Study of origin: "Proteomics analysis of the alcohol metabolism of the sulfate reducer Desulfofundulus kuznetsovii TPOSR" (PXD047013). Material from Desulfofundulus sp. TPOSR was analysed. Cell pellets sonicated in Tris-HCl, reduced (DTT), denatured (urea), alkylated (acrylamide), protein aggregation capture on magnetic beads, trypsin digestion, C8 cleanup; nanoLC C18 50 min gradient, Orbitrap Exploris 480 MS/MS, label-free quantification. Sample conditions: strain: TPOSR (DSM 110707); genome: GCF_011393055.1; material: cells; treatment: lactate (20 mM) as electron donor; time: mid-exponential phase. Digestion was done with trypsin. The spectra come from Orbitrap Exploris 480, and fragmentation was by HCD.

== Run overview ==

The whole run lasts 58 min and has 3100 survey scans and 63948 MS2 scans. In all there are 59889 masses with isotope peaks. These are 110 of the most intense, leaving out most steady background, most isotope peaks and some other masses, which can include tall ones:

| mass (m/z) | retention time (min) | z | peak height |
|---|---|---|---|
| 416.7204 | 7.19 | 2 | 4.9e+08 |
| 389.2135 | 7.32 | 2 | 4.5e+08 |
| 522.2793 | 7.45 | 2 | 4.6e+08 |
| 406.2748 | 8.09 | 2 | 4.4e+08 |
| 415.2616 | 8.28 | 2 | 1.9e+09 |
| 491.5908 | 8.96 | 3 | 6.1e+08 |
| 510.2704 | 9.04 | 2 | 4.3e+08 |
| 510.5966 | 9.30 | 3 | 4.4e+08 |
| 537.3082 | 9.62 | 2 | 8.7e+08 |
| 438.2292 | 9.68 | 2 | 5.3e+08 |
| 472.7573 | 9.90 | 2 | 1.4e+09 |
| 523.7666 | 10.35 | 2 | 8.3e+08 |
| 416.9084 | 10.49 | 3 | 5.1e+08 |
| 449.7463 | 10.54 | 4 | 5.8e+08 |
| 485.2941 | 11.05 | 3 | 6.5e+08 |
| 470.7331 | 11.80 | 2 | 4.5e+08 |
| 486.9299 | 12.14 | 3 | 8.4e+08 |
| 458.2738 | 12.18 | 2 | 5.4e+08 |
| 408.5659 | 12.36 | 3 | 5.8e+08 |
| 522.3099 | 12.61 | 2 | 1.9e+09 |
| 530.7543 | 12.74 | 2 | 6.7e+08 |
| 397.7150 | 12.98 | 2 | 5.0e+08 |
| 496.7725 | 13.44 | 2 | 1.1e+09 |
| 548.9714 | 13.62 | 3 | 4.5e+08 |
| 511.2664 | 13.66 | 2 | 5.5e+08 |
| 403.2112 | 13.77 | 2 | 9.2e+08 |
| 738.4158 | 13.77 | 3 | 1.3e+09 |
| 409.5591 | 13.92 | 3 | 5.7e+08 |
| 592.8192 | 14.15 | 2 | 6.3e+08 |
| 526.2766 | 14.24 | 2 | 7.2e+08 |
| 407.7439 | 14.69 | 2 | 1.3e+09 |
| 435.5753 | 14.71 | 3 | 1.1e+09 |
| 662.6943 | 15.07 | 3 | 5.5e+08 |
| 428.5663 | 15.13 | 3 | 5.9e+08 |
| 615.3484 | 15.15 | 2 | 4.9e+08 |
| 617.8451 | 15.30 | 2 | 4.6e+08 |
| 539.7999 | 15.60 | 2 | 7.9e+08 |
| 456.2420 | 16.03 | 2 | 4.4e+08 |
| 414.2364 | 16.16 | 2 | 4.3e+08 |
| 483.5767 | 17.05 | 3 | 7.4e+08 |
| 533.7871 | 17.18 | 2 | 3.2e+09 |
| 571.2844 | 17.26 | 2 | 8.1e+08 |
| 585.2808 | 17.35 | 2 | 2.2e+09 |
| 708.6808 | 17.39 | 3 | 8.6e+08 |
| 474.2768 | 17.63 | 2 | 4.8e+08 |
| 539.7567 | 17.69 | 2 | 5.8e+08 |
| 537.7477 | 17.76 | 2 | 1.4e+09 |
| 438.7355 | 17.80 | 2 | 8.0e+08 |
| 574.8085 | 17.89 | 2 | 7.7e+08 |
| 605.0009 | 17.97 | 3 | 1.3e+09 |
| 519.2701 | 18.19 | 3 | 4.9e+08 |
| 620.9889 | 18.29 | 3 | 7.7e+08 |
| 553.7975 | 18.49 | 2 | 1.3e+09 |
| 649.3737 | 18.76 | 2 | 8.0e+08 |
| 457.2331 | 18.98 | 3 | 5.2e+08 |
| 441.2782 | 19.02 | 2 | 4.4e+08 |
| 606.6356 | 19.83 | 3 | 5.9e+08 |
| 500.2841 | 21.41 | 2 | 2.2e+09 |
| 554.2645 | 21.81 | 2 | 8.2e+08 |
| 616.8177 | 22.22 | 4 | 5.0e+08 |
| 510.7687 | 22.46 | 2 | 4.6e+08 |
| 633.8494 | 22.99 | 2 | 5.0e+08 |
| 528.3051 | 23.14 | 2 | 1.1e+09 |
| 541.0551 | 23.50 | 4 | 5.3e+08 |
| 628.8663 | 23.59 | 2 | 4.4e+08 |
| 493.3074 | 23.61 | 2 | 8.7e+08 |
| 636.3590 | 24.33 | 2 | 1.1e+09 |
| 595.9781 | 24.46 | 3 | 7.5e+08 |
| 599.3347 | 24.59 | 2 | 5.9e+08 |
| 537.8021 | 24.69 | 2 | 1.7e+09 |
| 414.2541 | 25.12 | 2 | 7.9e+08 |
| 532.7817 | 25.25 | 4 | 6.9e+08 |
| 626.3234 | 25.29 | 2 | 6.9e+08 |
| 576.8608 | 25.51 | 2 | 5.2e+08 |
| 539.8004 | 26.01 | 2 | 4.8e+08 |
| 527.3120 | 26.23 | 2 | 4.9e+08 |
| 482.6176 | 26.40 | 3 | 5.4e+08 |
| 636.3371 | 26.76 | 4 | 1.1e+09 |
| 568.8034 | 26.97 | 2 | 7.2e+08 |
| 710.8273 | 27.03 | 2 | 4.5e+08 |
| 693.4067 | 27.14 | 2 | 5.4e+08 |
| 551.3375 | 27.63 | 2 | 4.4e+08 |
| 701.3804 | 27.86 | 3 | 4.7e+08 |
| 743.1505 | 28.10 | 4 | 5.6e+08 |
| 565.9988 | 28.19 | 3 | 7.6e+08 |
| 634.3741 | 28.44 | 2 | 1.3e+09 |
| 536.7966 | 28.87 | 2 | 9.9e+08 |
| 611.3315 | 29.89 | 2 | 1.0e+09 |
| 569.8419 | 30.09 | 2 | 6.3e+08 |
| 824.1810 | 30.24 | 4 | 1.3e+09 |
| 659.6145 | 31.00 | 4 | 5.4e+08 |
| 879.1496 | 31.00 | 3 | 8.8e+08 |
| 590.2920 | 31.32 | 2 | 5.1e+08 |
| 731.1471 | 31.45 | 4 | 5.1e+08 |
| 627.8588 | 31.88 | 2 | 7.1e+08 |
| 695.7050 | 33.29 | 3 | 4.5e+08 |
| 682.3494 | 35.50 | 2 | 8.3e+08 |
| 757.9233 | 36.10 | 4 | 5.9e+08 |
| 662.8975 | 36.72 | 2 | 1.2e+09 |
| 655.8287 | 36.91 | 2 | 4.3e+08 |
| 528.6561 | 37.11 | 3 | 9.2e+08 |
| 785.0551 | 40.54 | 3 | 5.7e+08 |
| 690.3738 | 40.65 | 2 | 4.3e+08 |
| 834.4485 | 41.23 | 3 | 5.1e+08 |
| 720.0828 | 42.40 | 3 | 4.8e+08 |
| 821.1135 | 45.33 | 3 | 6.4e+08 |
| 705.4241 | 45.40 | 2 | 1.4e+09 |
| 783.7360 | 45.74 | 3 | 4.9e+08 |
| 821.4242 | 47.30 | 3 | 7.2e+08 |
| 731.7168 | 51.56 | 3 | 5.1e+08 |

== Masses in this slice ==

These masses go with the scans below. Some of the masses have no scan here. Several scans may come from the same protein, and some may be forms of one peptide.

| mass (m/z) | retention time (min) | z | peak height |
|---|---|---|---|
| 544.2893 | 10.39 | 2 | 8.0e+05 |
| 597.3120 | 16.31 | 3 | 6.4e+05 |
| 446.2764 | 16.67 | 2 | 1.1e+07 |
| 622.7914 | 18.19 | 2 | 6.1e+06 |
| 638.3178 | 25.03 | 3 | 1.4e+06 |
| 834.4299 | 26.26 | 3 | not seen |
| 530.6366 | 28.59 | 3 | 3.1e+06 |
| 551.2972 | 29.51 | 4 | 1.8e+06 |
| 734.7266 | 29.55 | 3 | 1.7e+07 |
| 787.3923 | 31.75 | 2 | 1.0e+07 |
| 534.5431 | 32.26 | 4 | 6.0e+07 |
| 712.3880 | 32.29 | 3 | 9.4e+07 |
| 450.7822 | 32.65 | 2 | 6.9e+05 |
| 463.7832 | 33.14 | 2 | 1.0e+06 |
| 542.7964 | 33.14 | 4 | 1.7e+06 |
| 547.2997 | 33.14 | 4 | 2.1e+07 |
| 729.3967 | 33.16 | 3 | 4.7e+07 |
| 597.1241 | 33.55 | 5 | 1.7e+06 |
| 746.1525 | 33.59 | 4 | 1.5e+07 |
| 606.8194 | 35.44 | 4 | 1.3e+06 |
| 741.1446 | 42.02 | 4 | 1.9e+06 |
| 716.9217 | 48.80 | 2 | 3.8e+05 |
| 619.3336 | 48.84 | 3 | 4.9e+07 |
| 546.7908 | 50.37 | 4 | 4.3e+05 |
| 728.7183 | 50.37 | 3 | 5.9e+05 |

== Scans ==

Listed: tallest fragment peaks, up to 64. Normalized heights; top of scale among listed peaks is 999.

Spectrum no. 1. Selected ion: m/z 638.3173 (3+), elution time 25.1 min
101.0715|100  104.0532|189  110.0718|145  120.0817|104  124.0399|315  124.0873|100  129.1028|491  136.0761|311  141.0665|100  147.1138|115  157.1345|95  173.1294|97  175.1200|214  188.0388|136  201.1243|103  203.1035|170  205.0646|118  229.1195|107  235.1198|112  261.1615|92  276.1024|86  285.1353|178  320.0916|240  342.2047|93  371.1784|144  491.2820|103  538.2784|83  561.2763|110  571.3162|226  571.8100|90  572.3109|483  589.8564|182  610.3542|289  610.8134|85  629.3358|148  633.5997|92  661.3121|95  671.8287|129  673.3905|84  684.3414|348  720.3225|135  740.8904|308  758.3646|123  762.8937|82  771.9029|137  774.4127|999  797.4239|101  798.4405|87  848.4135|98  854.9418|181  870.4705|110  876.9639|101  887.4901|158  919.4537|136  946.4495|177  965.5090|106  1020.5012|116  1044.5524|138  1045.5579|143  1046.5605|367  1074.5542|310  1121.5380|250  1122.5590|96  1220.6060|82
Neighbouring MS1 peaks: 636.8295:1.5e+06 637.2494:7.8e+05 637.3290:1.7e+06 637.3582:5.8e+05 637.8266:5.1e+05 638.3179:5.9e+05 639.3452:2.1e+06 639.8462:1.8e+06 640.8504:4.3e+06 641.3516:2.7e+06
Explained peaks: 175.1200 (y1 +R) | 720.3225 (y6) | 848.4135 (y7 +K) | 919.4537 (y8 +A) | 1020.5012 (y9 +T) | 1121.5380 (y10 +T) | 561.2763 (y10++) | 1220.6060 (y11 +V) | 610.8134 (y11++) | 684.3414 (y12++ +F) | 740.8904 (y13++ +I) | 797.4239 (y14++ +I) | 854.9418 (y15++ +D) | 205.0646 (b2 +GM(ox)) | 320.0916 (b3 +D) | 141.0665 (b2-CH4SO) | 342.2047 (internal DII) | 104.0532 (imm M) | 120.0817 (imm F)
Sequences that fit:
1) GM(ox)DIIFVTTAKTDEEAR 99%
Protein: Large ribosomal subunit protein uL5 (rplE, A0A1M6G908, Desulfofundulus thermosubterraneus)

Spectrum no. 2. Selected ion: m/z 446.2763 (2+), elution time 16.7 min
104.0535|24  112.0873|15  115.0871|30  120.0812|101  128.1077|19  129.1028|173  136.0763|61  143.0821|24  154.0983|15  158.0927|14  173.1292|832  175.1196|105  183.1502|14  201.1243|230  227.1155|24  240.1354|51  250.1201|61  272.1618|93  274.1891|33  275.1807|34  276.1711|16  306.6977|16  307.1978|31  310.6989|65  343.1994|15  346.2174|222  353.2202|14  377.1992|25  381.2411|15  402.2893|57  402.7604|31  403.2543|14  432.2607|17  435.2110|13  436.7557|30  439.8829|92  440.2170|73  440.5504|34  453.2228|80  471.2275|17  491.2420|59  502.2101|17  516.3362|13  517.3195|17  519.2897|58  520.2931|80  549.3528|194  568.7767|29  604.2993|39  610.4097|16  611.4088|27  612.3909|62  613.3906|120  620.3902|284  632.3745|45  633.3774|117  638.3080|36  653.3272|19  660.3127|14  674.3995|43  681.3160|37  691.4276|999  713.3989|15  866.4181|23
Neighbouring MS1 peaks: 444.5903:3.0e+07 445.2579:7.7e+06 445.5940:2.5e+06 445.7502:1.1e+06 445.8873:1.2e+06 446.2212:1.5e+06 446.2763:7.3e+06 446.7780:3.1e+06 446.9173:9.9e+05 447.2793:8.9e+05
Explained peaks: 175.1196 (y1 +R) | 274.1891 (y2 +V) | 549.3528 (y4 +FK) | 275.1807 (y4++) | 620.3902 (y5 +A) | 310.6989 (y5++) | 691.4276 (y6 +A) | 346.2174 (y6++) | 402.7604 (y7++ +I) | 201.1243 (b2 +SI) | 272.1618 (b3 +A) | 343.1994 (b4 +A) | 158.0927 (y1-NH3) | 674.3995 (y6-NH3) | 173.1292 (a2) | 115.0871 (internal AA-CO) | 143.0821 (internal AA) | 276.1711 (internal FK) | 112.0873 (imm R-NH3) | 120.0812 (imm F)
Sequences that fit:
1) SIAAFKVR 99%
Protein: Large ribosomal subunit protein uL5 (rplE, A0A1M6G908, Desulfofundulus thermosubterraneus)

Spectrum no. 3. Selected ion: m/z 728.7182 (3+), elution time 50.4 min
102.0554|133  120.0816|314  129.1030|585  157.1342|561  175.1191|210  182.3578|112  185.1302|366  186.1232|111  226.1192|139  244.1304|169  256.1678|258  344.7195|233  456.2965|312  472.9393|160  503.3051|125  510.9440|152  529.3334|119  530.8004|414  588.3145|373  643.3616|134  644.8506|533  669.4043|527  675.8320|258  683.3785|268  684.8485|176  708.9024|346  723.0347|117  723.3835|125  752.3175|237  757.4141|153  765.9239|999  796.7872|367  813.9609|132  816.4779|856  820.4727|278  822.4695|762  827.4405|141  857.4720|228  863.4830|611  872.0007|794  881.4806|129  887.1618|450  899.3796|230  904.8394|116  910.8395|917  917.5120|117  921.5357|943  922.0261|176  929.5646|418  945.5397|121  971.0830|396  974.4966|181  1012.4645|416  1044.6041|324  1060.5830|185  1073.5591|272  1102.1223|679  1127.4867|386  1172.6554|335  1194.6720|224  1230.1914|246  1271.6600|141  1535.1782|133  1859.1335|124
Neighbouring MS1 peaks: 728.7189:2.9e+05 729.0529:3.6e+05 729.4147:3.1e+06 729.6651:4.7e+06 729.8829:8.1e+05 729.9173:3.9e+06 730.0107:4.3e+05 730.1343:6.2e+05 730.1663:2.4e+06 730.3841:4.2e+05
Explained peaks: 175.1191 (y1 +R) | 456.2965 (y4 +ALP) | 669.4043 (y6 +NV) | 816.4779 (y7 +F) | 929.5646 (y8 +L) | 529.3334 (y9++ +K) | 899.3796 (b7) | 1012.4645 (b8 +I) | 1127.4867 (b9 +D) | 675.8320 (b11-H2O++) | 503.3051 (internal KLFN) | 102.0554 (imm E) | 120.0816 (imm F)
Sequences that fit:
1) GDRMYEFIDKLFNVALPR 99%
Protein: Large ribosomal subunit protein uL5 (rplE, A0A1M6G908, Desulfofundulus thermosubterraneus)

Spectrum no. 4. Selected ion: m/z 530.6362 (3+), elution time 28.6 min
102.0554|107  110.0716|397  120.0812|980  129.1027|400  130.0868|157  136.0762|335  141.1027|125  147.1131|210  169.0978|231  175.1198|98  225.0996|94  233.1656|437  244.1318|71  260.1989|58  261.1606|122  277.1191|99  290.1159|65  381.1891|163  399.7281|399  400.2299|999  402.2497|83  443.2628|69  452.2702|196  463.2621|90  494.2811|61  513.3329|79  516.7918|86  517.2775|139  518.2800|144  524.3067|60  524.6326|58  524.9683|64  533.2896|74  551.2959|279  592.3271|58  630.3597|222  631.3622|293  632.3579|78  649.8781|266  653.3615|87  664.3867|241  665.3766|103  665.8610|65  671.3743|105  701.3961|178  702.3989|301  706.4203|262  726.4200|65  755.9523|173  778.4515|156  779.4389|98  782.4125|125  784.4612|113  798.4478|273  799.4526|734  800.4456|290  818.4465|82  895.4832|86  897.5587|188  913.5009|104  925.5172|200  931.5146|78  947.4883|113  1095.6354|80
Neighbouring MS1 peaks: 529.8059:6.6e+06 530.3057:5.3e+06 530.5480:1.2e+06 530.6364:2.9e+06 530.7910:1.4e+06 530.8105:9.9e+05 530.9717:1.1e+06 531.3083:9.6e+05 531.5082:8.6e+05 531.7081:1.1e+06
Explained peaks: 147.1131 (y1 +K) | 260.1989 (y2 +I) | 778.4515 (y6) | 925.5172 (y7 +F) | 463.2621 (y7++) | 1095.6354 (y9 +GL) | 726.4200 (y13++) | 225.0996 (b2 +HS) | 381.1891 (b4 +GV) | 494.2811 (b5 +I) | 551.2959 (b6 +G) | 664.3867 (b7 +L) | 129.1027 (y1-H2O) | 130.0868 (y1-NH3) | 533.2896 (b6-H2O) | 524.3067 (prec-H2O+++) | 524.6326 (prec-NH3+++) | 244.1318 (internal SGV) | 102.0554 (imm E) | 110.0716 (imm H) | 120.0812 (imm F) | 524.9683 (prec-NH3+++ isotope)
Sequences that fit:
1) HSGVIGLFNKEFIK as its M+1 isotope 99%
Protein: HEPN domain-containing protein (SAMN02745219_02689, A0A1M6JSH6, Desulfofundulus thermosubterraneus)

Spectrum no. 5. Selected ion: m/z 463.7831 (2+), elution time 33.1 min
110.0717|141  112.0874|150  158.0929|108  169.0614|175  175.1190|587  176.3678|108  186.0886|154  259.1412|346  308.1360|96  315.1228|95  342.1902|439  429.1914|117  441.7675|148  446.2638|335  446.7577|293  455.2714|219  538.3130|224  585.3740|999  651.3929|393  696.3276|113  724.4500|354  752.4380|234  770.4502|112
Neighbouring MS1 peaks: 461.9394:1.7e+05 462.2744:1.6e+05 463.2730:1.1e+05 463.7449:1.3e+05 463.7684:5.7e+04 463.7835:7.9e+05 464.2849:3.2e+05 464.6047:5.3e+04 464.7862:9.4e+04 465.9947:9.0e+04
Explained peaks: 175.1190 (y1 +R) | 585.3740 (y5) | 186.0886 (b2 +GQ) | 342.1902 (b3 +R) | 538.3130 (b5 +PV) | 651.3929 (b6 +I) | 752.4380 (b7 +T) | 259.1412 (y2-NH3) | 724.4500 (y6-NH3) | 169.0614 (b2-NH3) | 158.0929 (a2) | 455.2714 (prec-NH3++) | 112.0874 (imm R-NH3)
Sequences that fit:
1) GQRPVITR 99%
Protein: Large ribosomal subunit protein uL5 (rplE, A0A1M6G908, Desulfofundulus thermosubterraneus)

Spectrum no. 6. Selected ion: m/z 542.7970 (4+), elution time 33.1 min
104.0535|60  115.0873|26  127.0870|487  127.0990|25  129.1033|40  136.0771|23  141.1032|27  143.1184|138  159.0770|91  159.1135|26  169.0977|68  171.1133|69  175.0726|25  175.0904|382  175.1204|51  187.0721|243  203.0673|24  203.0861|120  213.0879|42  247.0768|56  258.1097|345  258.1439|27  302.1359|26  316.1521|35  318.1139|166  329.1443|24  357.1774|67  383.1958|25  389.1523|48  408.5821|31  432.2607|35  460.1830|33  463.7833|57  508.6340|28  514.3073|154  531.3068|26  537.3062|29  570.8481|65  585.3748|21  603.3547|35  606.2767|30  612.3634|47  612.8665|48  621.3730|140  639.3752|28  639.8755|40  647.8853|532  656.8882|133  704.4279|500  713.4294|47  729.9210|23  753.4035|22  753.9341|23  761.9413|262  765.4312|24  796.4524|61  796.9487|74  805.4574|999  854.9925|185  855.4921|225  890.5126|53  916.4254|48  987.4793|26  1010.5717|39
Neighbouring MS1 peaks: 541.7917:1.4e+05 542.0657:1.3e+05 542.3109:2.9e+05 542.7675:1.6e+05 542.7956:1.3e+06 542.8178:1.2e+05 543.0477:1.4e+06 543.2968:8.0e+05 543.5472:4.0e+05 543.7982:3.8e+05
Explained peaks: 175.1204 (y1 +R) | 585.3748 (y5) | 463.7833 (y8++ +GQR) | 514.3073 (y9++ +T) | 570.8481 (y10++ +I) | 612.3634 (y11++ +T(-h2o)) | 408.5821 (y11+++) | 647.8853 (y12++ +A) | 432.2607 (y12+++) | 704.4279 (y13++ +L) | 761.9413 (y14++ +D) | 805.4574 (y15++ +S) | 537.3062 (y15+++) | 854.9925 (y16++ +V) | 890.5126 (y17++ +A) | 203.0861 (b2 +AM) | 318.1139 (b3 +D) | 389.1523 (b4 +A) | 460.1830 (b5 +A) | 1010.5717 (y9-NH3) | 639.3752 (y12-NH3++) | 796.4524 (y15-H2O++) | 796.9487 (y15-NH3++) | 175.0904 (a2) | 143.1184 (internal AV-CO) | 159.0770 (internal TG) | 171.1133 (internal AV) | 175.0726 (internal SD-CO) | 187.0721 (internal DA) | 203.0673 (internal SD) | 247.0768 (internal MD) | 258.1097 (internal DAA) | 258.1439 (internal AVS) | 302.1359 (internal VSD) | 316.1521 (internal SDL) | 357.1774 (internal DAAV) | 383.1958 (internal DLAT(-h2o)) | 104.0535 (imm M) | 612.8665 (y11++ isotope) | 639.8755 (y12-NH3++ isotope) | 855.4921 (y16++ isotope)
Sequences that fit:
1) AMDAAVSDLAT(-h2o)ITGQRPVITR 65%
2) AMDAAVSD(-h2o)LATITGQRPVITR 20%
These differ only in where the modification sits.
Protein: Large ribosomal subunit protein uL5 (rplE, A0A1M6G908, Desulfofundulus thermosubterraneus)

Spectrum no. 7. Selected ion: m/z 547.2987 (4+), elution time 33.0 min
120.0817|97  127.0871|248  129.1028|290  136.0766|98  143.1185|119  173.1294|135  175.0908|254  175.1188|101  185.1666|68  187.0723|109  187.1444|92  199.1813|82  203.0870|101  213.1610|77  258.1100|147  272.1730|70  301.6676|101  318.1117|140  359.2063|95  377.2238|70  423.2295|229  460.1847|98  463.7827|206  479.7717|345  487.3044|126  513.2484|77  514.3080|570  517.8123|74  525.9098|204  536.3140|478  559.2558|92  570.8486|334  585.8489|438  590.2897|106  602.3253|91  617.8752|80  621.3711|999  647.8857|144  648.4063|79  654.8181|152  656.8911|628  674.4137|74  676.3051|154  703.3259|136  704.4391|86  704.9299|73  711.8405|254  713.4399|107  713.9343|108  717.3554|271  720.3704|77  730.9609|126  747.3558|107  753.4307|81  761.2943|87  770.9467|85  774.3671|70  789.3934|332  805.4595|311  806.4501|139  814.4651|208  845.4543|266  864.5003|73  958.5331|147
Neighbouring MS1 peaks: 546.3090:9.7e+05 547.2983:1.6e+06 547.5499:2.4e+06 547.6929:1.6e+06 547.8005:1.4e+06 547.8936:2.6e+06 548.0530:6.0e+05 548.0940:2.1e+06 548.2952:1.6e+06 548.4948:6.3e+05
Explained peaks: 175.1188 (y1 +R) | 463.7827 (y8++) | 514.3080 (y9++ +T) | 570.8486 (y10++ +I) | 621.3711 (y11++ +T) | 656.8911 (y12++ +A) | 713.4399 (y13++ +L) | 770.9467 (y14++ +D) | 814.4651 (y15++ +S) | 203.0870 (b2 +AM) | 318.1117 (b3 +D) | 460.1847 (b5 +AA) | 559.2558 (b6 +V) | 647.8857 (y12-H2O++) | 704.4391 (y13-H2O++) | 704.9299 (y13-NH3++) | 805.4595 (y15-H2O++) | 175.0908 (a2) | 258.1100 (internal DAA)
Sequences that fit:
1) AMDAAVSDLATITGQRPVITR 99%
Protein: Large ribosomal subunit protein uL5 (rplE, A0A1M6G908, Desulfofundulus thermosubterraneus)
Likely interfering peptide: RPDGSYIKFDENAAVIIKDDKSPR/5 at m/z 547.69, with 272.1730 (y2) | 359.2063 (y3) | 487.3044 (y4) | 602.3253 (y5) | 676.3051 (b6) | 717.3554 (y6) | 789.3934 (b7) | 845.4543 (y7) | 958.5331 (y8)

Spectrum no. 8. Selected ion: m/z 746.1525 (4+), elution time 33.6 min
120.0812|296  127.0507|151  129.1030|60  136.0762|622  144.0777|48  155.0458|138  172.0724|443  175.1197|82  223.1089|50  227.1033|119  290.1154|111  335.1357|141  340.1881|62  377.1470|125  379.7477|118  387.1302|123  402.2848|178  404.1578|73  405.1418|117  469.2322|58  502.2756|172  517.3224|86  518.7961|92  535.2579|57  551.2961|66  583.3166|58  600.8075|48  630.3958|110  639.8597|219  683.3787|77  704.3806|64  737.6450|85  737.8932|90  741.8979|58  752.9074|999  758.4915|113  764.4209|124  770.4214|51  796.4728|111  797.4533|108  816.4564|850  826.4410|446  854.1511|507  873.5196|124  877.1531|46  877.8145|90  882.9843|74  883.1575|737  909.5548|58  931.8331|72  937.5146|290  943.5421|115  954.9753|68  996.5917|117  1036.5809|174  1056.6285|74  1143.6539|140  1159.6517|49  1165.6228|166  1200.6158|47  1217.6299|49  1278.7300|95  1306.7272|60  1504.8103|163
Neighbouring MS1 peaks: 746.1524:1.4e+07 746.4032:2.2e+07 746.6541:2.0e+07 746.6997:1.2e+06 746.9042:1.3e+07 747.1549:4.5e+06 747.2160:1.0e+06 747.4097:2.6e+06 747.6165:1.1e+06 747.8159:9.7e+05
Explained peaks: 175.1197 (y1 +R) | 402.2848 (y3 +KV) | 630.3958 (y5 +ID) | 758.4915 (y6 +K) | 379.7477 (y6++) | 873.5196 (y7 +D) | 1036.5809 (y8 +Y) | 518.7961 (y8++) | 1165.6228 (y9 +E) | 583.3166 (y9++) | 639.8597 (y10++ +I) | 704.3806 (y11++ +E) | 1504.8103 (y12 +P) | 752.9074 (y12++) | 502.2756 (y12+++) | 826.4410 (y13++ +F) | 551.2961 (y13+++) | 882.9843 (y14++ +I) | 764.4209 (y18+++) | 797.4533 (y19+++ +V) | 816.4564 (y20+++ +G) | 854.1511 (y21+++ +L) | 883.1575 (y22+++ +S) | 937.5146 (y23+++ +Y) | 172.0724 (b2 +GN) | 335.1357 (b3 +Y) | 535.2579 (b5 +SL) | 1217.6299 (b11) | 155.0458 (b2-NH3) | 404.1578 (b4-H2O) | 405.1418 (b4-NH3) | 1200.6158 (b11-NH3) | 600.8075 (b11-NH3++) | 144.0777 (a2) | 741.8979 (prec-NH3++++) | 227.1033 (internal PE) | 340.1881 (internal PEI) | 469.2322 (internal PEIE) | 120.0812 (imm F) | 136.0762 (imm Y)
Sequences that fit:
1) GNYSLGVREQLIFPEIEYDKIDKVR 99%
Protein: Large ribosomal subunit protein uL5 (rplE, A0A1M6G908, Desulfofundulus thermosubterraneus)

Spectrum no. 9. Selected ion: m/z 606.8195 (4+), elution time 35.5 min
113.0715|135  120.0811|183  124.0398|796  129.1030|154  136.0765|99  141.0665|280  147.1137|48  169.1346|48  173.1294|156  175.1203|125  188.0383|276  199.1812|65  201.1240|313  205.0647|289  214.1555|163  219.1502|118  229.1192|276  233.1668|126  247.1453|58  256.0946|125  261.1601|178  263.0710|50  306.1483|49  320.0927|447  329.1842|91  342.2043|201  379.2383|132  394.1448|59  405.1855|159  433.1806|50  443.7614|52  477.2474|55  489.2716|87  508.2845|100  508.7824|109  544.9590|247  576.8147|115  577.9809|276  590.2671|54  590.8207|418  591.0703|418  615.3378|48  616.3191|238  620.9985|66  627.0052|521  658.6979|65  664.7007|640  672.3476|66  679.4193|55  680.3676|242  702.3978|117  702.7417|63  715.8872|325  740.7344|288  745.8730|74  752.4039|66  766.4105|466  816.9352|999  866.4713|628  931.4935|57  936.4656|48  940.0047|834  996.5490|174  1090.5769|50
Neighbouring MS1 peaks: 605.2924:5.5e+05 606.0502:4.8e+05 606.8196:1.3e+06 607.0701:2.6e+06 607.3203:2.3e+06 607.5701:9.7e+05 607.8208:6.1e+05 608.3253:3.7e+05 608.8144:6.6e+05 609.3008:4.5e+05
Against scan 1, this peptide measures about 511.32 Da heavier. The peaks in common include scan 1's b2, b3 and y1. Shifted by that mass, divided by the ion's charge: that scan's y10++ to 816.9352 (y14++ here), y11++ to 866.4713 (y15++ here), y12++ to 940.0047 (y16++ here), y13++ to 996.5490 (y17++ here).
Explained peaks: 175.1203 (y1 +R) | 379.2383 (y6++) | 443.7614 (y7++ +E) | 508.2845 (y8++ +E) | 616.3191 (y10++ +TD) | 680.3676 (y11++ +K) | 715.8872 (y12++ +A) | 766.4105 (y13++ +T) | 816.9352 (y14++ +T) | 544.9590 (y14+++) | 866.4713 (y15++ +V) | 577.9809 (y15+++) | 940.0047 (y16++ +F) | 627.0052 (y16+++) | 996.5490 (y17++ +I) | 664.7007 (y17+++) | 702.3978 (y18+++ +I) | 740.7344 (y19+++ +D) | 205.0647 (b2 +GM(ox)) | 320.0927 (b3 +D) | 433.1806 (b4 +I) | 931.4935 (y16-NH3++) | 141.0665 (b2-CH4SO) | 256.0946 (b3-CH4SO) | 405.1855 (a4) | 590.8207 (prec-CH4SO++++) | 173.1294 (internal VT-CO) | 201.1240 (internal VT) | 219.1502 (internal FV-CO) | 229.1192 (internal DI) | 233.1668 (internal IF-CO) | 247.1453 (internal FV) | 261.1601 (internal IF) | 263.0710 (internal M(ox)D) | 342.2043 (internal DII) | 489.2716 (internal DIIF) | 120.0811 (imm F) | 508.7824 (y8++ isotope) | 591.0703 (prec-CH4SO++++ isotope)
Sequences that fit:
1) GM(ox)DIIFVTTAKTDEEARELLR 99%
Protein: Large ribosomal subunit protein uL5 (rplE, A0A1M6G908, Desulfofundulus thermosubterraneus)

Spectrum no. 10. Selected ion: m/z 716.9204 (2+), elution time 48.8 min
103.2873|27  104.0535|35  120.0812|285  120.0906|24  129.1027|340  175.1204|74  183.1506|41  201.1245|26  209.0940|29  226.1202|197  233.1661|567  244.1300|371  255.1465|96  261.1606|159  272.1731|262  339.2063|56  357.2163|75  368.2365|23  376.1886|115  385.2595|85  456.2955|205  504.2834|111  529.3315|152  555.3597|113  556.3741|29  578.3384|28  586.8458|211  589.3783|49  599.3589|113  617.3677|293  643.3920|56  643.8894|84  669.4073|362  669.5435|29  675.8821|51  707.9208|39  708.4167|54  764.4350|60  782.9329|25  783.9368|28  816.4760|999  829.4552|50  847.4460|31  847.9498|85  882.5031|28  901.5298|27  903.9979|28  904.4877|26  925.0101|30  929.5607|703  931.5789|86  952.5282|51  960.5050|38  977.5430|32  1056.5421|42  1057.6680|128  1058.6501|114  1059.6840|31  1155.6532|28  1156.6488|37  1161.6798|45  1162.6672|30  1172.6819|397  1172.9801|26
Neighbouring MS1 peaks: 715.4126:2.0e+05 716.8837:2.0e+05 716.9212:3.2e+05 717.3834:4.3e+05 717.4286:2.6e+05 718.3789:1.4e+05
Against scan 3, this peptide measures about 751.31 Da lighter. The peaks in common include that scan's y1, y4, y6, y7, y8 and y9++. Shifted by that mass: scan 3's b8 to 261.1606 (b2 here), b9 to 376.1886 (b3 here).
Explained peaks: 175.1204 (y1 +R) | 272.1731 (y2 +P) | 385.2595 (y3 +L) | 456.2955 (y4 +A) | 555.3597 (y5 +V) | 669.4073 (y6 +N) | 816.4760 (y7 +F) | 929.5607 (y8 +L) | 529.3315 (y9++ +K) | 1172.6819 (y10 +D) | 586.8458 (y10++) | 643.3920 (y11++ +I) | 261.1606 (b2 +FI) | 376.1886 (b3 +D) | 504.2834 (b4 +K) | 617.3677 (b5 +L) | 764.4350 (b6 +F) | 977.5430 (b8 +NV) | 1161.6798 (b10 +AL) | 255.1465 (y2-NH3) | 1155.6532 (y10-NH3) | 599.3589 (b5-H2O) | 233.1661 (a2) | 707.9208 (prec-H2O++) | 244.1300 (internal DK) | 357.2163 (internal IDK) | 120.0812 (imm F) | 643.8894 (y11++ isotope) | 708.4167 (prec-H2O++ isotope) | 1156.6488 (y10-NH3 isotope)
Sequences that fit:
1) FIDKLFNVALPR 99%
Protein: Large ribosomal subunit protein uL5 (rplE, A0A1M6G908, Desulfofundulus thermosubterraneus)

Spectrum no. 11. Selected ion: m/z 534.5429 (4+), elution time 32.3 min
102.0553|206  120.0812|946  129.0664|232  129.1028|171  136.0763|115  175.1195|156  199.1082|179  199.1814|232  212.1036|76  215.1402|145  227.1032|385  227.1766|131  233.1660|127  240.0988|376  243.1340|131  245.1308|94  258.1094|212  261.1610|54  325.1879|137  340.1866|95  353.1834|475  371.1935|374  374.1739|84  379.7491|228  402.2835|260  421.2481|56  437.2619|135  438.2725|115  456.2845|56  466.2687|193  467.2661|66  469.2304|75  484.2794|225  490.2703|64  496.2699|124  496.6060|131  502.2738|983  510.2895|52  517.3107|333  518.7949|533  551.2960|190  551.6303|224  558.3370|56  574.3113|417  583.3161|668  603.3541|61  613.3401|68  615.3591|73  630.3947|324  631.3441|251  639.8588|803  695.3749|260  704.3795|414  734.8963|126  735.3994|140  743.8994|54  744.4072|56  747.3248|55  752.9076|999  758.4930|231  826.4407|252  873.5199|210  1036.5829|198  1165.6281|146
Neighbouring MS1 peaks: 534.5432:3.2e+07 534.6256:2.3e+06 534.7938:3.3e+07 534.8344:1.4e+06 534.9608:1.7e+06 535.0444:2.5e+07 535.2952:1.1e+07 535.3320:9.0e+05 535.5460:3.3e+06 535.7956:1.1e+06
Relative to scan 8, this peptide measures about 846.44 Da lighter. The peaks in common include scan 8's y9, y9++, y10++, y11++, y12++, y12+++, y13++ and y13+++. Shifted by that mass: scan 8's b11 to 371.1935 (b3 here).
Explained peaks: 175.1195 (y1 +R) | 402.2835 (y3 +KV) | 517.3107 (y4 +D) | 630.3947 (y5 +I) | 758.4930 (y6 +K) | 379.7491 (y6++) | 873.5199 (y7 +D) | 437.2619 (y7++) | 1036.5829 (y8 +Y) | 518.7949 (y8++) | 1165.6281 (y9 +E) | 583.3161 (y9++) | 639.8588 (y10++ +I) | 704.3795 (y11++ +E) | 752.9076 (y12++ +P) | 502.2738 (y12+++) | 826.4407 (y13++ +F) | 551.2960 (y13+++) | 258.1094 (b2 +EQ) | 371.1935 (b3 +L) | 484.2794 (b4 +I) | 631.3441 (b5 +F) | 574.3113 (y9-H2O++) | 695.3749 (y11-H2O++) | 743.8994 (y12-H2O++) | 240.0988 (b2-H2O) | 353.1834 (b3-H2O) | 466.2687 (b4-H2O) | 613.3401 (b5-H2O) | 102.0553 (a1) | 456.2845 (a4) | 603.3541 (a5) | 199.1082 (internal PE-CO) | 199.1814 (internal LI-CO) | 215.1402 (internal EI-CO) | 227.1032 (internal PE) | 227.1766 (internal LI) | 233.1660 (internal IF-CO) | 243.1340 (internal EI) | 245.1308 (internal FP) | 261.1610 (internal IF) | 340.1866 (internal PEI) | 374.1739 (internal FPE) | 469.2304 (internal PEIE) | 747.3248 (internal PEIEYD) | 120.0812 (imm F) | 136.0763 (imm Y) | 551.6303 (y13+++ isotope) | 744.4072 (y12-H2O++ isotope)
Sequences that fit:
1) EQLIFPEIEYDKIDKVR 99%
Protein: Large ribosomal subunit protein uL5 (rplE, A0A1M6G908, Desulfofundulus thermosubterraneus)

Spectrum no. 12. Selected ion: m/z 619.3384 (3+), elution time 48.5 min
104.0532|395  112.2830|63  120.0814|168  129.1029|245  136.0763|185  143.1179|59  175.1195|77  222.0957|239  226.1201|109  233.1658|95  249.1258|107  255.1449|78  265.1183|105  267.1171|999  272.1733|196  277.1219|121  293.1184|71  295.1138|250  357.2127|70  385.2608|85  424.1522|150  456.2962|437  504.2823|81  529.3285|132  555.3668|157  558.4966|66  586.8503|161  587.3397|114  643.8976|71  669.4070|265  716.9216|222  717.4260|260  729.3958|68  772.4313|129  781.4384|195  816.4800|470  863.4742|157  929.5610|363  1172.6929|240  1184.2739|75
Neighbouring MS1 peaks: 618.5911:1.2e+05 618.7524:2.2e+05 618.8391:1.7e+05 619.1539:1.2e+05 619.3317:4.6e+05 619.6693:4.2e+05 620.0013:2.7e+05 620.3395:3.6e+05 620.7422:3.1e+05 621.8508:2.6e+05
Against scan 3, the neutral mass is about 328.14 Da lighter. The peaks in common include that scan's y1, y4, y6, y7, y8 and y9++.
Explained peaks: 175.1195 (y1 +R) | 272.1733 (y2 +P) | 385.2608 (y3 +L) | 456.2962 (y4 +A) | 555.3668 (y5 +V) | 669.4070 (y6 +N) | 816.4800 (y7 +F) | 929.5610 (y8 +L) | 529.3285 (y9++ +K) | 1172.6929 (y10 +D) | 586.8503 (y10++) | 716.9216 (y12++ +FI) | 781.4384 (y13++ +E) | 295.1138 (b2 +MY) | 424.1522 (b3 +E) | 255.1449 (y2-NH3) | 772.4313 (y13-H2O++) | 267.1171 (a2) | 249.1258 (internal EF-CO) | 277.1219 (internal EF) | 357.2127 (internal IDK) | 504.2823 (internal FIDK) | 104.0532 (imm M) | 120.0814 (imm F) | 136.0763 (imm Y) | 717.4260 (y12++ isotope)
Sequences that fit:
1) MYEFIDKLFNVALPR 90%
Protein: Large ribosomal subunit protein uL5 (rplE, A0A1M6G908, Desulfofundulus thermosubterraneus)

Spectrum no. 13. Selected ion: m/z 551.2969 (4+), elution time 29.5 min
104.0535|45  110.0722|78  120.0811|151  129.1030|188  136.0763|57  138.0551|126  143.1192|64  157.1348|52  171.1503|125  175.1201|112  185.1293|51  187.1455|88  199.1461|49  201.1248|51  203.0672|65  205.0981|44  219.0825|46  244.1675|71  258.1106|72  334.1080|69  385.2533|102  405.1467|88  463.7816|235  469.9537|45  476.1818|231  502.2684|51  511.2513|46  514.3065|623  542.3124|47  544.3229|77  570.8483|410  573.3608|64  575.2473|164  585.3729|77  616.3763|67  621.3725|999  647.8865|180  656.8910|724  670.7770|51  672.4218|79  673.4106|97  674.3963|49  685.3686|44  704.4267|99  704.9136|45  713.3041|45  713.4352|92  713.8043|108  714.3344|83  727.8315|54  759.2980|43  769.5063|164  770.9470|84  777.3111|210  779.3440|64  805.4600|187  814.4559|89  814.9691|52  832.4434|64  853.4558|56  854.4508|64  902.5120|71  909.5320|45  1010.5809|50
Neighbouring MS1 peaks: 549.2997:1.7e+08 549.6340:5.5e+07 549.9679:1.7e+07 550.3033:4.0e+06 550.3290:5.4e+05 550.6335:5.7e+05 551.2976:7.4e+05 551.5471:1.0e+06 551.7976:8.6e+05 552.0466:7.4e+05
Relative to scan 7, this peptide measures about 15.99 Da heavier. Recurring here: scan 7's y8++, y9++, y10++, y11++, y12++, y13++, y14++ and y15++. Shifted by that mass: that scan's b2 to 219.0825, b3 to 334.1080, b5 to 476.1818, b6 to 575.2473.
Explained peaks: 175.1201 (y1 +R) | 585.3729 (y5) | 463.7816 (y8++ +GQR) | 514.3065 (y9++ +T) | 570.8483 (y10++ +I) | 621.3725 (y11++ +T) | 656.8910 (y12++ +A) | 713.4352 (y13++ +L) | 770.9470 (y14++ +D) | 814.4559 (y15++ +S) | 219.0825 (b2 +AM(ox)) | 334.1080 (b3 +D) | 405.1467 (b4 +A) | 476.1818 (b5 +A) | 575.2473 (b6 +V) | 777.3111 (b8 +SD) | 909.5320 (y8-NH3) | 1010.5809 (y9-NH3) | 647.8865 (y12-H2O++) | 704.4267 (y13-H2O++) | 704.9136 (y13-NH3++) | 805.4600 (y15-H2O++) | 511.2513 (b6-CH4SO) | 759.2980 (b8-H2O) | 157.1348 (internal LA-CO) | 185.1293 (internal LA) | 203.0672 (internal SD) | 258.1106 (internal DAA) | 104.0535 (imm M)
Sequences that fit:
1) AM(ox)DAAVSDLATITGQRPVITR 99%
Protein: Large ribosomal subunit protein uL5 (rplE, A0A1M6G908, Desulfofundulus thermosubterraneus)

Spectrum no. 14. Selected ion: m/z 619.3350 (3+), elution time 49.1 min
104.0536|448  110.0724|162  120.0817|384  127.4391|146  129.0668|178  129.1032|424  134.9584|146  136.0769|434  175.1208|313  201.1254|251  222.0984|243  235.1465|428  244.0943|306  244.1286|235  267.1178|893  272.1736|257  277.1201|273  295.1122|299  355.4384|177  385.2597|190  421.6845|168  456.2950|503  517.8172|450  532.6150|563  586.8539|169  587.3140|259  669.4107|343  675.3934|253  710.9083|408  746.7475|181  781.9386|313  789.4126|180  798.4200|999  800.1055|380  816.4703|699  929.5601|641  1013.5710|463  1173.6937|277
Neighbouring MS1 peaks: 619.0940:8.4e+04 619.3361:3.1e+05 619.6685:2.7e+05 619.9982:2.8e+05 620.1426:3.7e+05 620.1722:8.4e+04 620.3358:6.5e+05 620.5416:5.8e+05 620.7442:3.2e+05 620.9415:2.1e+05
The same precursor as scan 12. The peaks in common include scan 12's y1, y2, y3, y4, y6, y7, y8 and y10++.
Explained peaks: 175.1208 (y1 +R) | 272.1736 (y2 +P) | 385.2597 (y3 +L) | 456.2950 (y4 +A) | 669.4107 (y6 +NV) | 816.4703 (y7 +F) | 929.5601 (y8 +L) | 586.8539 (y10++ +DK) | 295.1122 (b2 +MY) | 267.1178 (a2) | 244.1286 (internal DK) | 277.1201 (internal EF) | 104.0536 (imm M) | 120.0817 (imm F) | 136.0769 (imm Y)
Sequences that fit:
1) MYEFIDKLFNVALPR 99%
Protein: Large ribosomal subunit protein uL5 (rplE, A0A1M6G908, Desulfofundulus thermosubterraneus)

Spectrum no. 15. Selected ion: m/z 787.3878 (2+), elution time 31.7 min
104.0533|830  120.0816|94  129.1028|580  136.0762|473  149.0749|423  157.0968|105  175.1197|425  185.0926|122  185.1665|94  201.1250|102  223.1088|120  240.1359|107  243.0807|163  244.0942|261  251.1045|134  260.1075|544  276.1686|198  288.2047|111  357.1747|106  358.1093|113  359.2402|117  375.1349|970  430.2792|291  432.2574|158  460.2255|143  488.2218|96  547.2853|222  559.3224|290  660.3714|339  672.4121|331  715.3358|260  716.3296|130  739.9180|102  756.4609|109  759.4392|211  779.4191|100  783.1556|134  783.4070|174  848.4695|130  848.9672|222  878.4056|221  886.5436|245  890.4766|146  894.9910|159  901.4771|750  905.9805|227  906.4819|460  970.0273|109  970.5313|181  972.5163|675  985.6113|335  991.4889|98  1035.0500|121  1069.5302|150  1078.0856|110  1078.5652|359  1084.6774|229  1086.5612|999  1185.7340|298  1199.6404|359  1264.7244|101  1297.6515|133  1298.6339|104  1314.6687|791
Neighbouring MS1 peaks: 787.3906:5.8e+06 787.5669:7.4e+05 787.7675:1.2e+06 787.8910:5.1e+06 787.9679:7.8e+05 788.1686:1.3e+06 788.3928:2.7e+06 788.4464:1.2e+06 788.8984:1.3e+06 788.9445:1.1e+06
Explained peaks: 175.1197 (y1 +R) | 288.2047 (y2 +I) | 359.2402 (y3 +A) | 430.2792 (y4 +A) | 559.3224 (y5 +E) | 672.4121 (y6 +I) | 901.4771 (y8 +ND) | 972.5163 (y9 +A) | 1086.5612 (y10 +N) | 1199.6404 (y11 +L) | 1314.6687 (y12 +D) | 260.1075 (b2 +MQ) | 375.1349 (b3 +D) | 488.2218 (b4 +L) | 1069.5302 (y10-NH3) | 1297.6515 (y12-NH3) | 243.0807 (b2-NH3) | 358.1093 (b3-NH3) | 460.2255 (a4) | 244.0942 (internal QD) | 104.0533 (imm M)
Sequences that fit:
1) MQDLNANDIEAAIR 99%
Protein: Large ribosomal subunit protein uL11 (rplK, A0A1M6LZB5, Desulfofundulus thermosubterraneus)

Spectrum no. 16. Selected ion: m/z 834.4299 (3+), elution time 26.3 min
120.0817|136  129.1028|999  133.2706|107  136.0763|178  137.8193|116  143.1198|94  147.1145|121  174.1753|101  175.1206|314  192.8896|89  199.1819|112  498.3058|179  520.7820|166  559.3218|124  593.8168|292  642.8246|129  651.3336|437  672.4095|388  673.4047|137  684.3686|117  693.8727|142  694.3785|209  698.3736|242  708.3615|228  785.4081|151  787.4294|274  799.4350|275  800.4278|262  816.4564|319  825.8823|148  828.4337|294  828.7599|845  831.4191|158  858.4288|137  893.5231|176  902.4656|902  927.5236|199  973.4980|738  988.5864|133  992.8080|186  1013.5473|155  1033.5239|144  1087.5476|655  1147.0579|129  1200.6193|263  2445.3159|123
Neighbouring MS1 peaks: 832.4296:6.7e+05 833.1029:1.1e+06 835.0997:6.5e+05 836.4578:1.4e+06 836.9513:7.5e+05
Compared with scan 15, this peptide measures about 927.51 Da heavier. Recurring here: that scan's y1, y5 and y6.
Explained peaks: 175.1206 (y1 +R) | 559.3218 (y5) | 672.4095 (y6 +I) | 787.4294 (y7 +D) | 902.4656 (y8 +N(deam)) | 973.4980 (y9 +A) | 1087.5476 (y10 +N) | 1200.6193 (y11 +L) | 498.3058 (b4) | 698.3736 (b6 +AE) | 799.4350 (b7 +T) | 927.5236 (b8 +K) | 593.8168 (b10++ +MQ) | 651.3336 (b11++ +D) | 520.7820 (b9-H2O++) | 642.8246 (b11-NH3++) | 828.4337 (prec-H2O+++) | 828.7599 (prec-NH3+++)
Sequences that fit:
1) VREIAETKMQDLNAN(deam)DIEAAIR 99%
Protein: Large ribosomal subunit protein uL11 (rplK, A0A1M6LZB5, Desulfofundulus thermosubterraneus)

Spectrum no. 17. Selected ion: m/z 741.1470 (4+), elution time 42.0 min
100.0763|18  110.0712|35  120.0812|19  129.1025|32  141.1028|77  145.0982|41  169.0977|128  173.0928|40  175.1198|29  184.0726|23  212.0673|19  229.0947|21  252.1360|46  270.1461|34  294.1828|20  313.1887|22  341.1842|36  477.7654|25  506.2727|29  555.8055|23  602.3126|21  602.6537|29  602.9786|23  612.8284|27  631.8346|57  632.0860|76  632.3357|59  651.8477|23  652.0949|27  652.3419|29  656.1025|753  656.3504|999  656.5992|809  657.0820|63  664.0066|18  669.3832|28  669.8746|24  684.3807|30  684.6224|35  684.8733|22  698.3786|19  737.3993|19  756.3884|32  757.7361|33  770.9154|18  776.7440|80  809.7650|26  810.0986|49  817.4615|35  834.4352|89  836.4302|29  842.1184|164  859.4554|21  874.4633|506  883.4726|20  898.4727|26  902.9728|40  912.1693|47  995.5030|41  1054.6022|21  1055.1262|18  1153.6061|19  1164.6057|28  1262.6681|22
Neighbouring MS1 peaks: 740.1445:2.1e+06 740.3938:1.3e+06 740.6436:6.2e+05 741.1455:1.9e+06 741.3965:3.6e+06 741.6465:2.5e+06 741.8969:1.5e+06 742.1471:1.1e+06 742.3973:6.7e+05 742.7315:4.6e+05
Explained peaks: 175.1198 (y1 +R) | 836.4302 (y6) | 1153.6061 (y9 +AFV) | 756.3884 (y12++ +NIM) | 834.4352 (y14++ +GV) | 902.9728 (y15++ +H) | 602.3126 (y15+++) | 995.5030 (y17++ +GQ) | 664.0066 (y17+++) | 757.7361 (y20+++ +PAL) | 1164.6057 (y21++ +G) | 776.7440 (y21+++) | 809.7650 (y22+++ +V) | 1262.6681 (y23++ +P) | 842.1184 (y23+++) | 874.4633 (y24+++ +P) | 173.0928 (b2 +AT) | 270.1461 (b3 +P) | 341.1842 (b4 +A) | 252.1360 (b3-H2O) | 145.0982 (a2) | 313.1887 (a4) | 294.1828 (internal PPV) | 110.0712 (imm H) | 120.0812 (imm F) | 810.0986 (y22+++ isotope)
Sequences that fit:
1) ATPAPPVGPALGQHGVNIMAFVKE(me)FNER 30%
2) ATPAPPVGPALGQHGVNIMAFVKEFNE(me)R 30%
3) ATPAPPVGPALGQHGVNIMAFVK(me)EFNER 25%
These differ only in where the modification sits.
Protein: Large ribosomal subunit protein uL11 (rplK, A0A1M6LZB5, Desulfofundulus thermosubterraneus)

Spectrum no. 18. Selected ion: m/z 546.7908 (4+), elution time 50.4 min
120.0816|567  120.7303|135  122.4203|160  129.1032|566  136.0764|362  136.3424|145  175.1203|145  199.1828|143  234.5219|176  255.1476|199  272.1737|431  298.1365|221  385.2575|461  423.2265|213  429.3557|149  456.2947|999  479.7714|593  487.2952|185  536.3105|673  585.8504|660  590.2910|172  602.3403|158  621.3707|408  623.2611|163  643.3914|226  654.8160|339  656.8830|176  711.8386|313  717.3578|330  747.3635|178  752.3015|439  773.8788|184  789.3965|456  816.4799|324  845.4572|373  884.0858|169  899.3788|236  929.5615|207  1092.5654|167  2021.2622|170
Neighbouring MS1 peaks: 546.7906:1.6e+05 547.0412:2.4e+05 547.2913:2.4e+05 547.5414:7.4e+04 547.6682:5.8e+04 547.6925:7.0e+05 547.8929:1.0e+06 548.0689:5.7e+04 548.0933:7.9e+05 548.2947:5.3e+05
The same neutral mass as scan 3, in a different charge state and at about the same time. Recurring here: scan 3's b7, y1, y4, y7 and y8.
Explained peaks: 175.1203 (y1 +R) | 272.1737 (y2 +P) | 385.2575 (y3 +L) | 456.2947 (y4 +A) | 816.4799 (y7 +FNV) | 929.5615 (y8 +L) | 643.3914 (y11++ +IDK) | 623.2611 (b5) | 752.3015 (b6 +E) | 899.3788 (b7 +F) | 255.1476 (y2-NH3) | 120.0816 (imm F) | 136.0764 (imm Y)
Sequences that fit:
1) GDRMYEFIDKLFNVALPR 99%
Protein: Large ribosomal subunit protein uL5 (rplE, A0A1M6G908, Desulfofundulus thermosubterraneus)

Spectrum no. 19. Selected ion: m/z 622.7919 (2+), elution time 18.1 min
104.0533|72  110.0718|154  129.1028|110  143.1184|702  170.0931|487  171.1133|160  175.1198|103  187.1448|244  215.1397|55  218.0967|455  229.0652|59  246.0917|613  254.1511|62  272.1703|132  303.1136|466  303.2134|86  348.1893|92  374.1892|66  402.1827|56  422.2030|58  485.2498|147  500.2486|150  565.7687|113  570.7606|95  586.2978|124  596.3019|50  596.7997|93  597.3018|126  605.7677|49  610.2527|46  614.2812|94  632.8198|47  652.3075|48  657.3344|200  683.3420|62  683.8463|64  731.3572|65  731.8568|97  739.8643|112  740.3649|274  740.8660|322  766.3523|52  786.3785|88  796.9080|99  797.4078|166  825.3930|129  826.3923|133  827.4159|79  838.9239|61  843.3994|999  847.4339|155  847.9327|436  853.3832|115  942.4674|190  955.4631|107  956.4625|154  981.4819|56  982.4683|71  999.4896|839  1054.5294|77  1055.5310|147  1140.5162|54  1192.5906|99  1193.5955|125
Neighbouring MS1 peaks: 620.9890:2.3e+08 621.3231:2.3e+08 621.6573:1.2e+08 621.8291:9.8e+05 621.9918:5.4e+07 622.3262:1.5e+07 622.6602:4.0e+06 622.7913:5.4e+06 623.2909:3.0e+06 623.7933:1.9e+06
Explained peaks: 348.1893 (y3 +NSK) | 485.2498 (y4 +H) | 586.2978 (y5 +T) | 657.3344 (y6 +A) | 786.3785 (y7 +E) | 843.3994 (y8 +G) | 422.2030 (y8++) | 942.4674 (y9 +V) | 999.4896 (y10 +G) | 500.2486 (y10++) | 565.7687 (y11++ +M) | 246.0917 (b2 +NM) | 303.1136 (b3 +G) | 402.1827 (b4 +V) | 129.1028 (y1-H2O) | 825.3930 (y8-H2O) | 981.4819 (y10-H2O) | 982.4683 (y10-NH3) | 229.0652 (b2-NH3) | 218.0967 (a2) | 374.1892 (a4) | 614.2812 (prec-NH3++) | 104.0533 (imm M) | 110.0718 (imm H) | 826.3923 (y8-H2O isotope)
Sequences that fit:
1) NMGVGEATHNSK 99%
Protein: Large ribosomal subunit protein uL5 (rplE, A0A1M6G908, Desulfofundulus thermosubterraneus)

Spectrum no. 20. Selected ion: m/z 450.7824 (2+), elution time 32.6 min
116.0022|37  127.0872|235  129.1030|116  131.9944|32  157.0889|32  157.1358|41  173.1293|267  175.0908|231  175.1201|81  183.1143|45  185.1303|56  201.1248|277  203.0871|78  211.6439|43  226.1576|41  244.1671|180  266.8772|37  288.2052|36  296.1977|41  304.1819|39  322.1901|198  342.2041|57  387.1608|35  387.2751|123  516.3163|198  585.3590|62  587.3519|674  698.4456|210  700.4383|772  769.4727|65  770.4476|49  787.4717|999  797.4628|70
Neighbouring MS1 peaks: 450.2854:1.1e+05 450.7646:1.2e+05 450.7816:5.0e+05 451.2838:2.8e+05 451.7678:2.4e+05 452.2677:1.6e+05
Explained peaks: 175.1201 (y1 +R) | 288.2052 (y2 +L) | 387.2751 (y3 +V) | 516.3163 (y4 +E) | 587.3519 (y5 +A) | 700.4383 (y6 +L) | 787.4717 (y7 +S) | 201.1248 (b2 +IS) | 770.4476 (y7-NH3) | 183.1143 (b2-H2O) | 296.1977 (b3-H2O) | 173.1293 (a2) | 157.1358 (internal LA-CO) | 185.1303 (internal LA) | 342.2041 (internal EVL)
Sequences that fit:
1) ISLAEVLR 99%
Protein: Uncharacterized protein (SAMN02745219_03079, A0A1M6L7X1, Desulfofundulus thermosubterraneus)

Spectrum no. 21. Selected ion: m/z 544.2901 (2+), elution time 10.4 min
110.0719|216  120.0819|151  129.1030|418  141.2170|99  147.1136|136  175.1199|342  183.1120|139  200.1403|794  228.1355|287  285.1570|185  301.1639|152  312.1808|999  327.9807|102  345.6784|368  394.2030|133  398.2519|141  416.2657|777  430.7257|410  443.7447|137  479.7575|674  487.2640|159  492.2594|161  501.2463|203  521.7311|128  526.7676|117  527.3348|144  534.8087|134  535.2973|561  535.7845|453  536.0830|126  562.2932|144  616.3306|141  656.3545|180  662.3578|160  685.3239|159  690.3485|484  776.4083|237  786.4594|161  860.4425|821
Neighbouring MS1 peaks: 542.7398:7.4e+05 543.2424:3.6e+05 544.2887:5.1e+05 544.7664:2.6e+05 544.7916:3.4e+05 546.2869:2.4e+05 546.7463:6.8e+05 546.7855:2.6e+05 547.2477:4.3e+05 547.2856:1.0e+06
Explained peaks: 175.1199 (y1 +R) | 312.1808 (y2 +H) | 656.3545 (y5 +TKD) | 860.4425 (y7 +GF) | 430.7257 (y7++) | 487.2640 (y8++ +L) | 228.1355 (b2 +NL) | 285.1570 (b3 +G) | 776.4083 (b7) | 200.1403 (a2) | 110.0719 (imm H) | 120.0819 (imm F)
Sequences that fit:
1) NLGFTKDHR 98%
Protein: Uncharacterized protein (SAMN02745219_03079, A0A1M6L7X1, Desulfofundulus thermosubterraneus)

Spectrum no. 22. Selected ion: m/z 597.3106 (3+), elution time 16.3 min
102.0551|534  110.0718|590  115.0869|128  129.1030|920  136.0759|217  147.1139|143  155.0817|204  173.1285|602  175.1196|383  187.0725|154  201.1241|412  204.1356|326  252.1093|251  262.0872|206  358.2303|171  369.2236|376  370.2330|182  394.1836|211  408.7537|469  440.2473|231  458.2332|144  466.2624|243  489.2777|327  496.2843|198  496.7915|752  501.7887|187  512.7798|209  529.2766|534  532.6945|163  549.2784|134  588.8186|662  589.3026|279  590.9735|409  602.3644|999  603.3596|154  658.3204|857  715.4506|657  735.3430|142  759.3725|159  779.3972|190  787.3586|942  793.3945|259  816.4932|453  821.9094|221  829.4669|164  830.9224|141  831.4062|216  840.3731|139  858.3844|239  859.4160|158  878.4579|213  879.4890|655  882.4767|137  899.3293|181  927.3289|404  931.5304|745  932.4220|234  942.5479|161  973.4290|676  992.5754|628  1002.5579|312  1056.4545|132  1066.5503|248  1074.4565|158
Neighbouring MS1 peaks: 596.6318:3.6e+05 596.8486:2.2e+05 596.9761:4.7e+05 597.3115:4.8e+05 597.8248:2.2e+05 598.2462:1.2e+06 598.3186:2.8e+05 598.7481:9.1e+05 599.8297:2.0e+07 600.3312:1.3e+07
Explained peaks: 147.1139 (y1 +K) | 204.1356 (y2 +G) | 489.2777 (y4 +RE) | 602.3644 (y5 +I) | 715.4506 (y6 +L) | 358.2303 (y6++) | 816.4932 (y7 +T) | 408.7537 (y7++) | 931.5304 (y8 +D) | 466.2624 (y8++) | 1002.5579 (y9 +A) | 501.7887 (y9++) | 458.2332 (b4) | 529.2766 (b5 +A) | 658.3204 (b6 +E) | 787.3586 (b7 +E) | 394.1836 (b7++) | 858.3844 (b8 +A) | 973.4290 (b9 +D) | 1074.4565 (b10 +T) | 793.3945 (b14++) | 821.9094 (b15++ +G) | 129.1030 (y1-H2O) | 840.3731 (b8-H2O) | 1056.4545 (b10-H2O) | 590.9735 (prec-H2O+++) | 187.0725 (internal AD) | 102.0551 (imm E)
Sequences that fit:
1) ARETAEEADTLIREGK as its M+1 isotope 99%
Protein: HEPN domain-containing protein (SAMN02745219_02689, A0A1M6JSH6, Desulfofundulus thermosubterraneus)

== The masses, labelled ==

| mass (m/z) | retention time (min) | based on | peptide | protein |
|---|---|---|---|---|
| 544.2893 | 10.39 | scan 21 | NLGFTKDHR | Uncharacterized protein (A0A1M6L7X1) |
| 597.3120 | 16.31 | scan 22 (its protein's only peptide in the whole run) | ARETAEEADTLIREGK as its M+1 isotope | HEPN domain-containing protein (A0A1M6JSH6) (rests on one peptide) |
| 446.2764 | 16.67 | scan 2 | SIAAFKVR | rplE |
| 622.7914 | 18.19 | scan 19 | NMGVGEATHNSK | rplE |
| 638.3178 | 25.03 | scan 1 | GM(ox)DIIFVTTAKTDEEAR | rplE |
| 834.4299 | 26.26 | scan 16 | VREIAETKMQDLNAN(deam)DIEAAIR | rplK |
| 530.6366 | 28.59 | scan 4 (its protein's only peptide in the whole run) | HSGVIGLFNKEFIK as its M+1 isotope | HEPN domain-containing protein (A0A1M6JSH6) (rests on one peptide) |
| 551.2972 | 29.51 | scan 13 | AM(ox)DAAVSDLATITGQRPVITR | rplE |
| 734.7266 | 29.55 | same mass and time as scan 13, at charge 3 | AM(ox)DAAVSDLATITGQRPVITR | rplE |
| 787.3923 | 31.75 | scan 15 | MQDLNANDIEAAIR | rplK |
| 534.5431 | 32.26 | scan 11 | EQLIFPEIEYDKIDKVR | rplE |
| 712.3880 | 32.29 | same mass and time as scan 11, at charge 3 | EQLIFPEIEYDKIDKVR | rplE |
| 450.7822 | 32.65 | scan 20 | ISLAEVLR | Uncharacterized protein (A0A1M6L7X1) |
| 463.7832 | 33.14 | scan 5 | GQRPVITR | rplE |
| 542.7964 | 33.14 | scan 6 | AMDAAVSDLAT(-h2o)ITGQRPVITR (site uncertain) | rplE |
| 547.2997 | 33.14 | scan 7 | AMDAAVSDLATITGQRPVITR | rplE |
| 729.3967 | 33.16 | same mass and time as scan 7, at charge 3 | AMDAAVSDLATITGQRPVITR | rplE |
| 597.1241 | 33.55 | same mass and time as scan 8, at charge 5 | GNYSLGVREQLIFPEIEYDKIDKVR | rplE |
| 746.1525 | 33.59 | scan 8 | GNYSLGVREQLIFPEIEYDKIDKVR | rplE |
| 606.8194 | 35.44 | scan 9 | GM(ox)DIIFVTTAKTDEEARELLR | rplE |
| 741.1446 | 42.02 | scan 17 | ATPAPPVGPALGQHGVNIMAFVKE(me)FNER (site uncertain) | rplK |
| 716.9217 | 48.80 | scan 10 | FIDKLFNVALPR | rplE |
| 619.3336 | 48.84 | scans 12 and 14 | MYEFIDKLFNVALPR | rplE |
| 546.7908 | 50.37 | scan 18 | GDRMYEFIDKLFNVALPR | rplE |
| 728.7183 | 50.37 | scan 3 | GDRMYEFIDKLFNVALPR | rplE |

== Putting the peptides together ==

- Scans 1, 2, 3, 5, 6, 7, 8, 9, 10, 11, 12, 13, 14, 18 and 19: 11 peptides of Large ribosomal subunit protein uL5 (rplE, A0A1M6G908, Desulfofundulus thermosubterraneus). These scans cover residues 37-69, 73-80, 93-110 and 126-171 of its 180 residues.
- Scans 4 and 22: 2 peptides of HEPN domain-containing protein (SAMN02745219_02689, A0A1M6JSH6, Desulfofundulus thermosubterraneus). These scans cover residues 17-32 and 62-75 of its 131 residues.
- Scans 15, 16 and 17: 3 peptides of Large ribosomal subunit protein uL11 (rplK, A0A1M6LZB5, Desulfofundulus thermosubterraneus). These scans cover residues 18-45 and 105-126 of its 142 residues.
- Scans 20 and 21: 2 peptides of Uncharacterized protein (SAMN02745219_03079, A0A1M6L7X1, Desulfofundulus thermosubterraneus). These scans cover residues 166-173 and 291-299 of its 355 residues.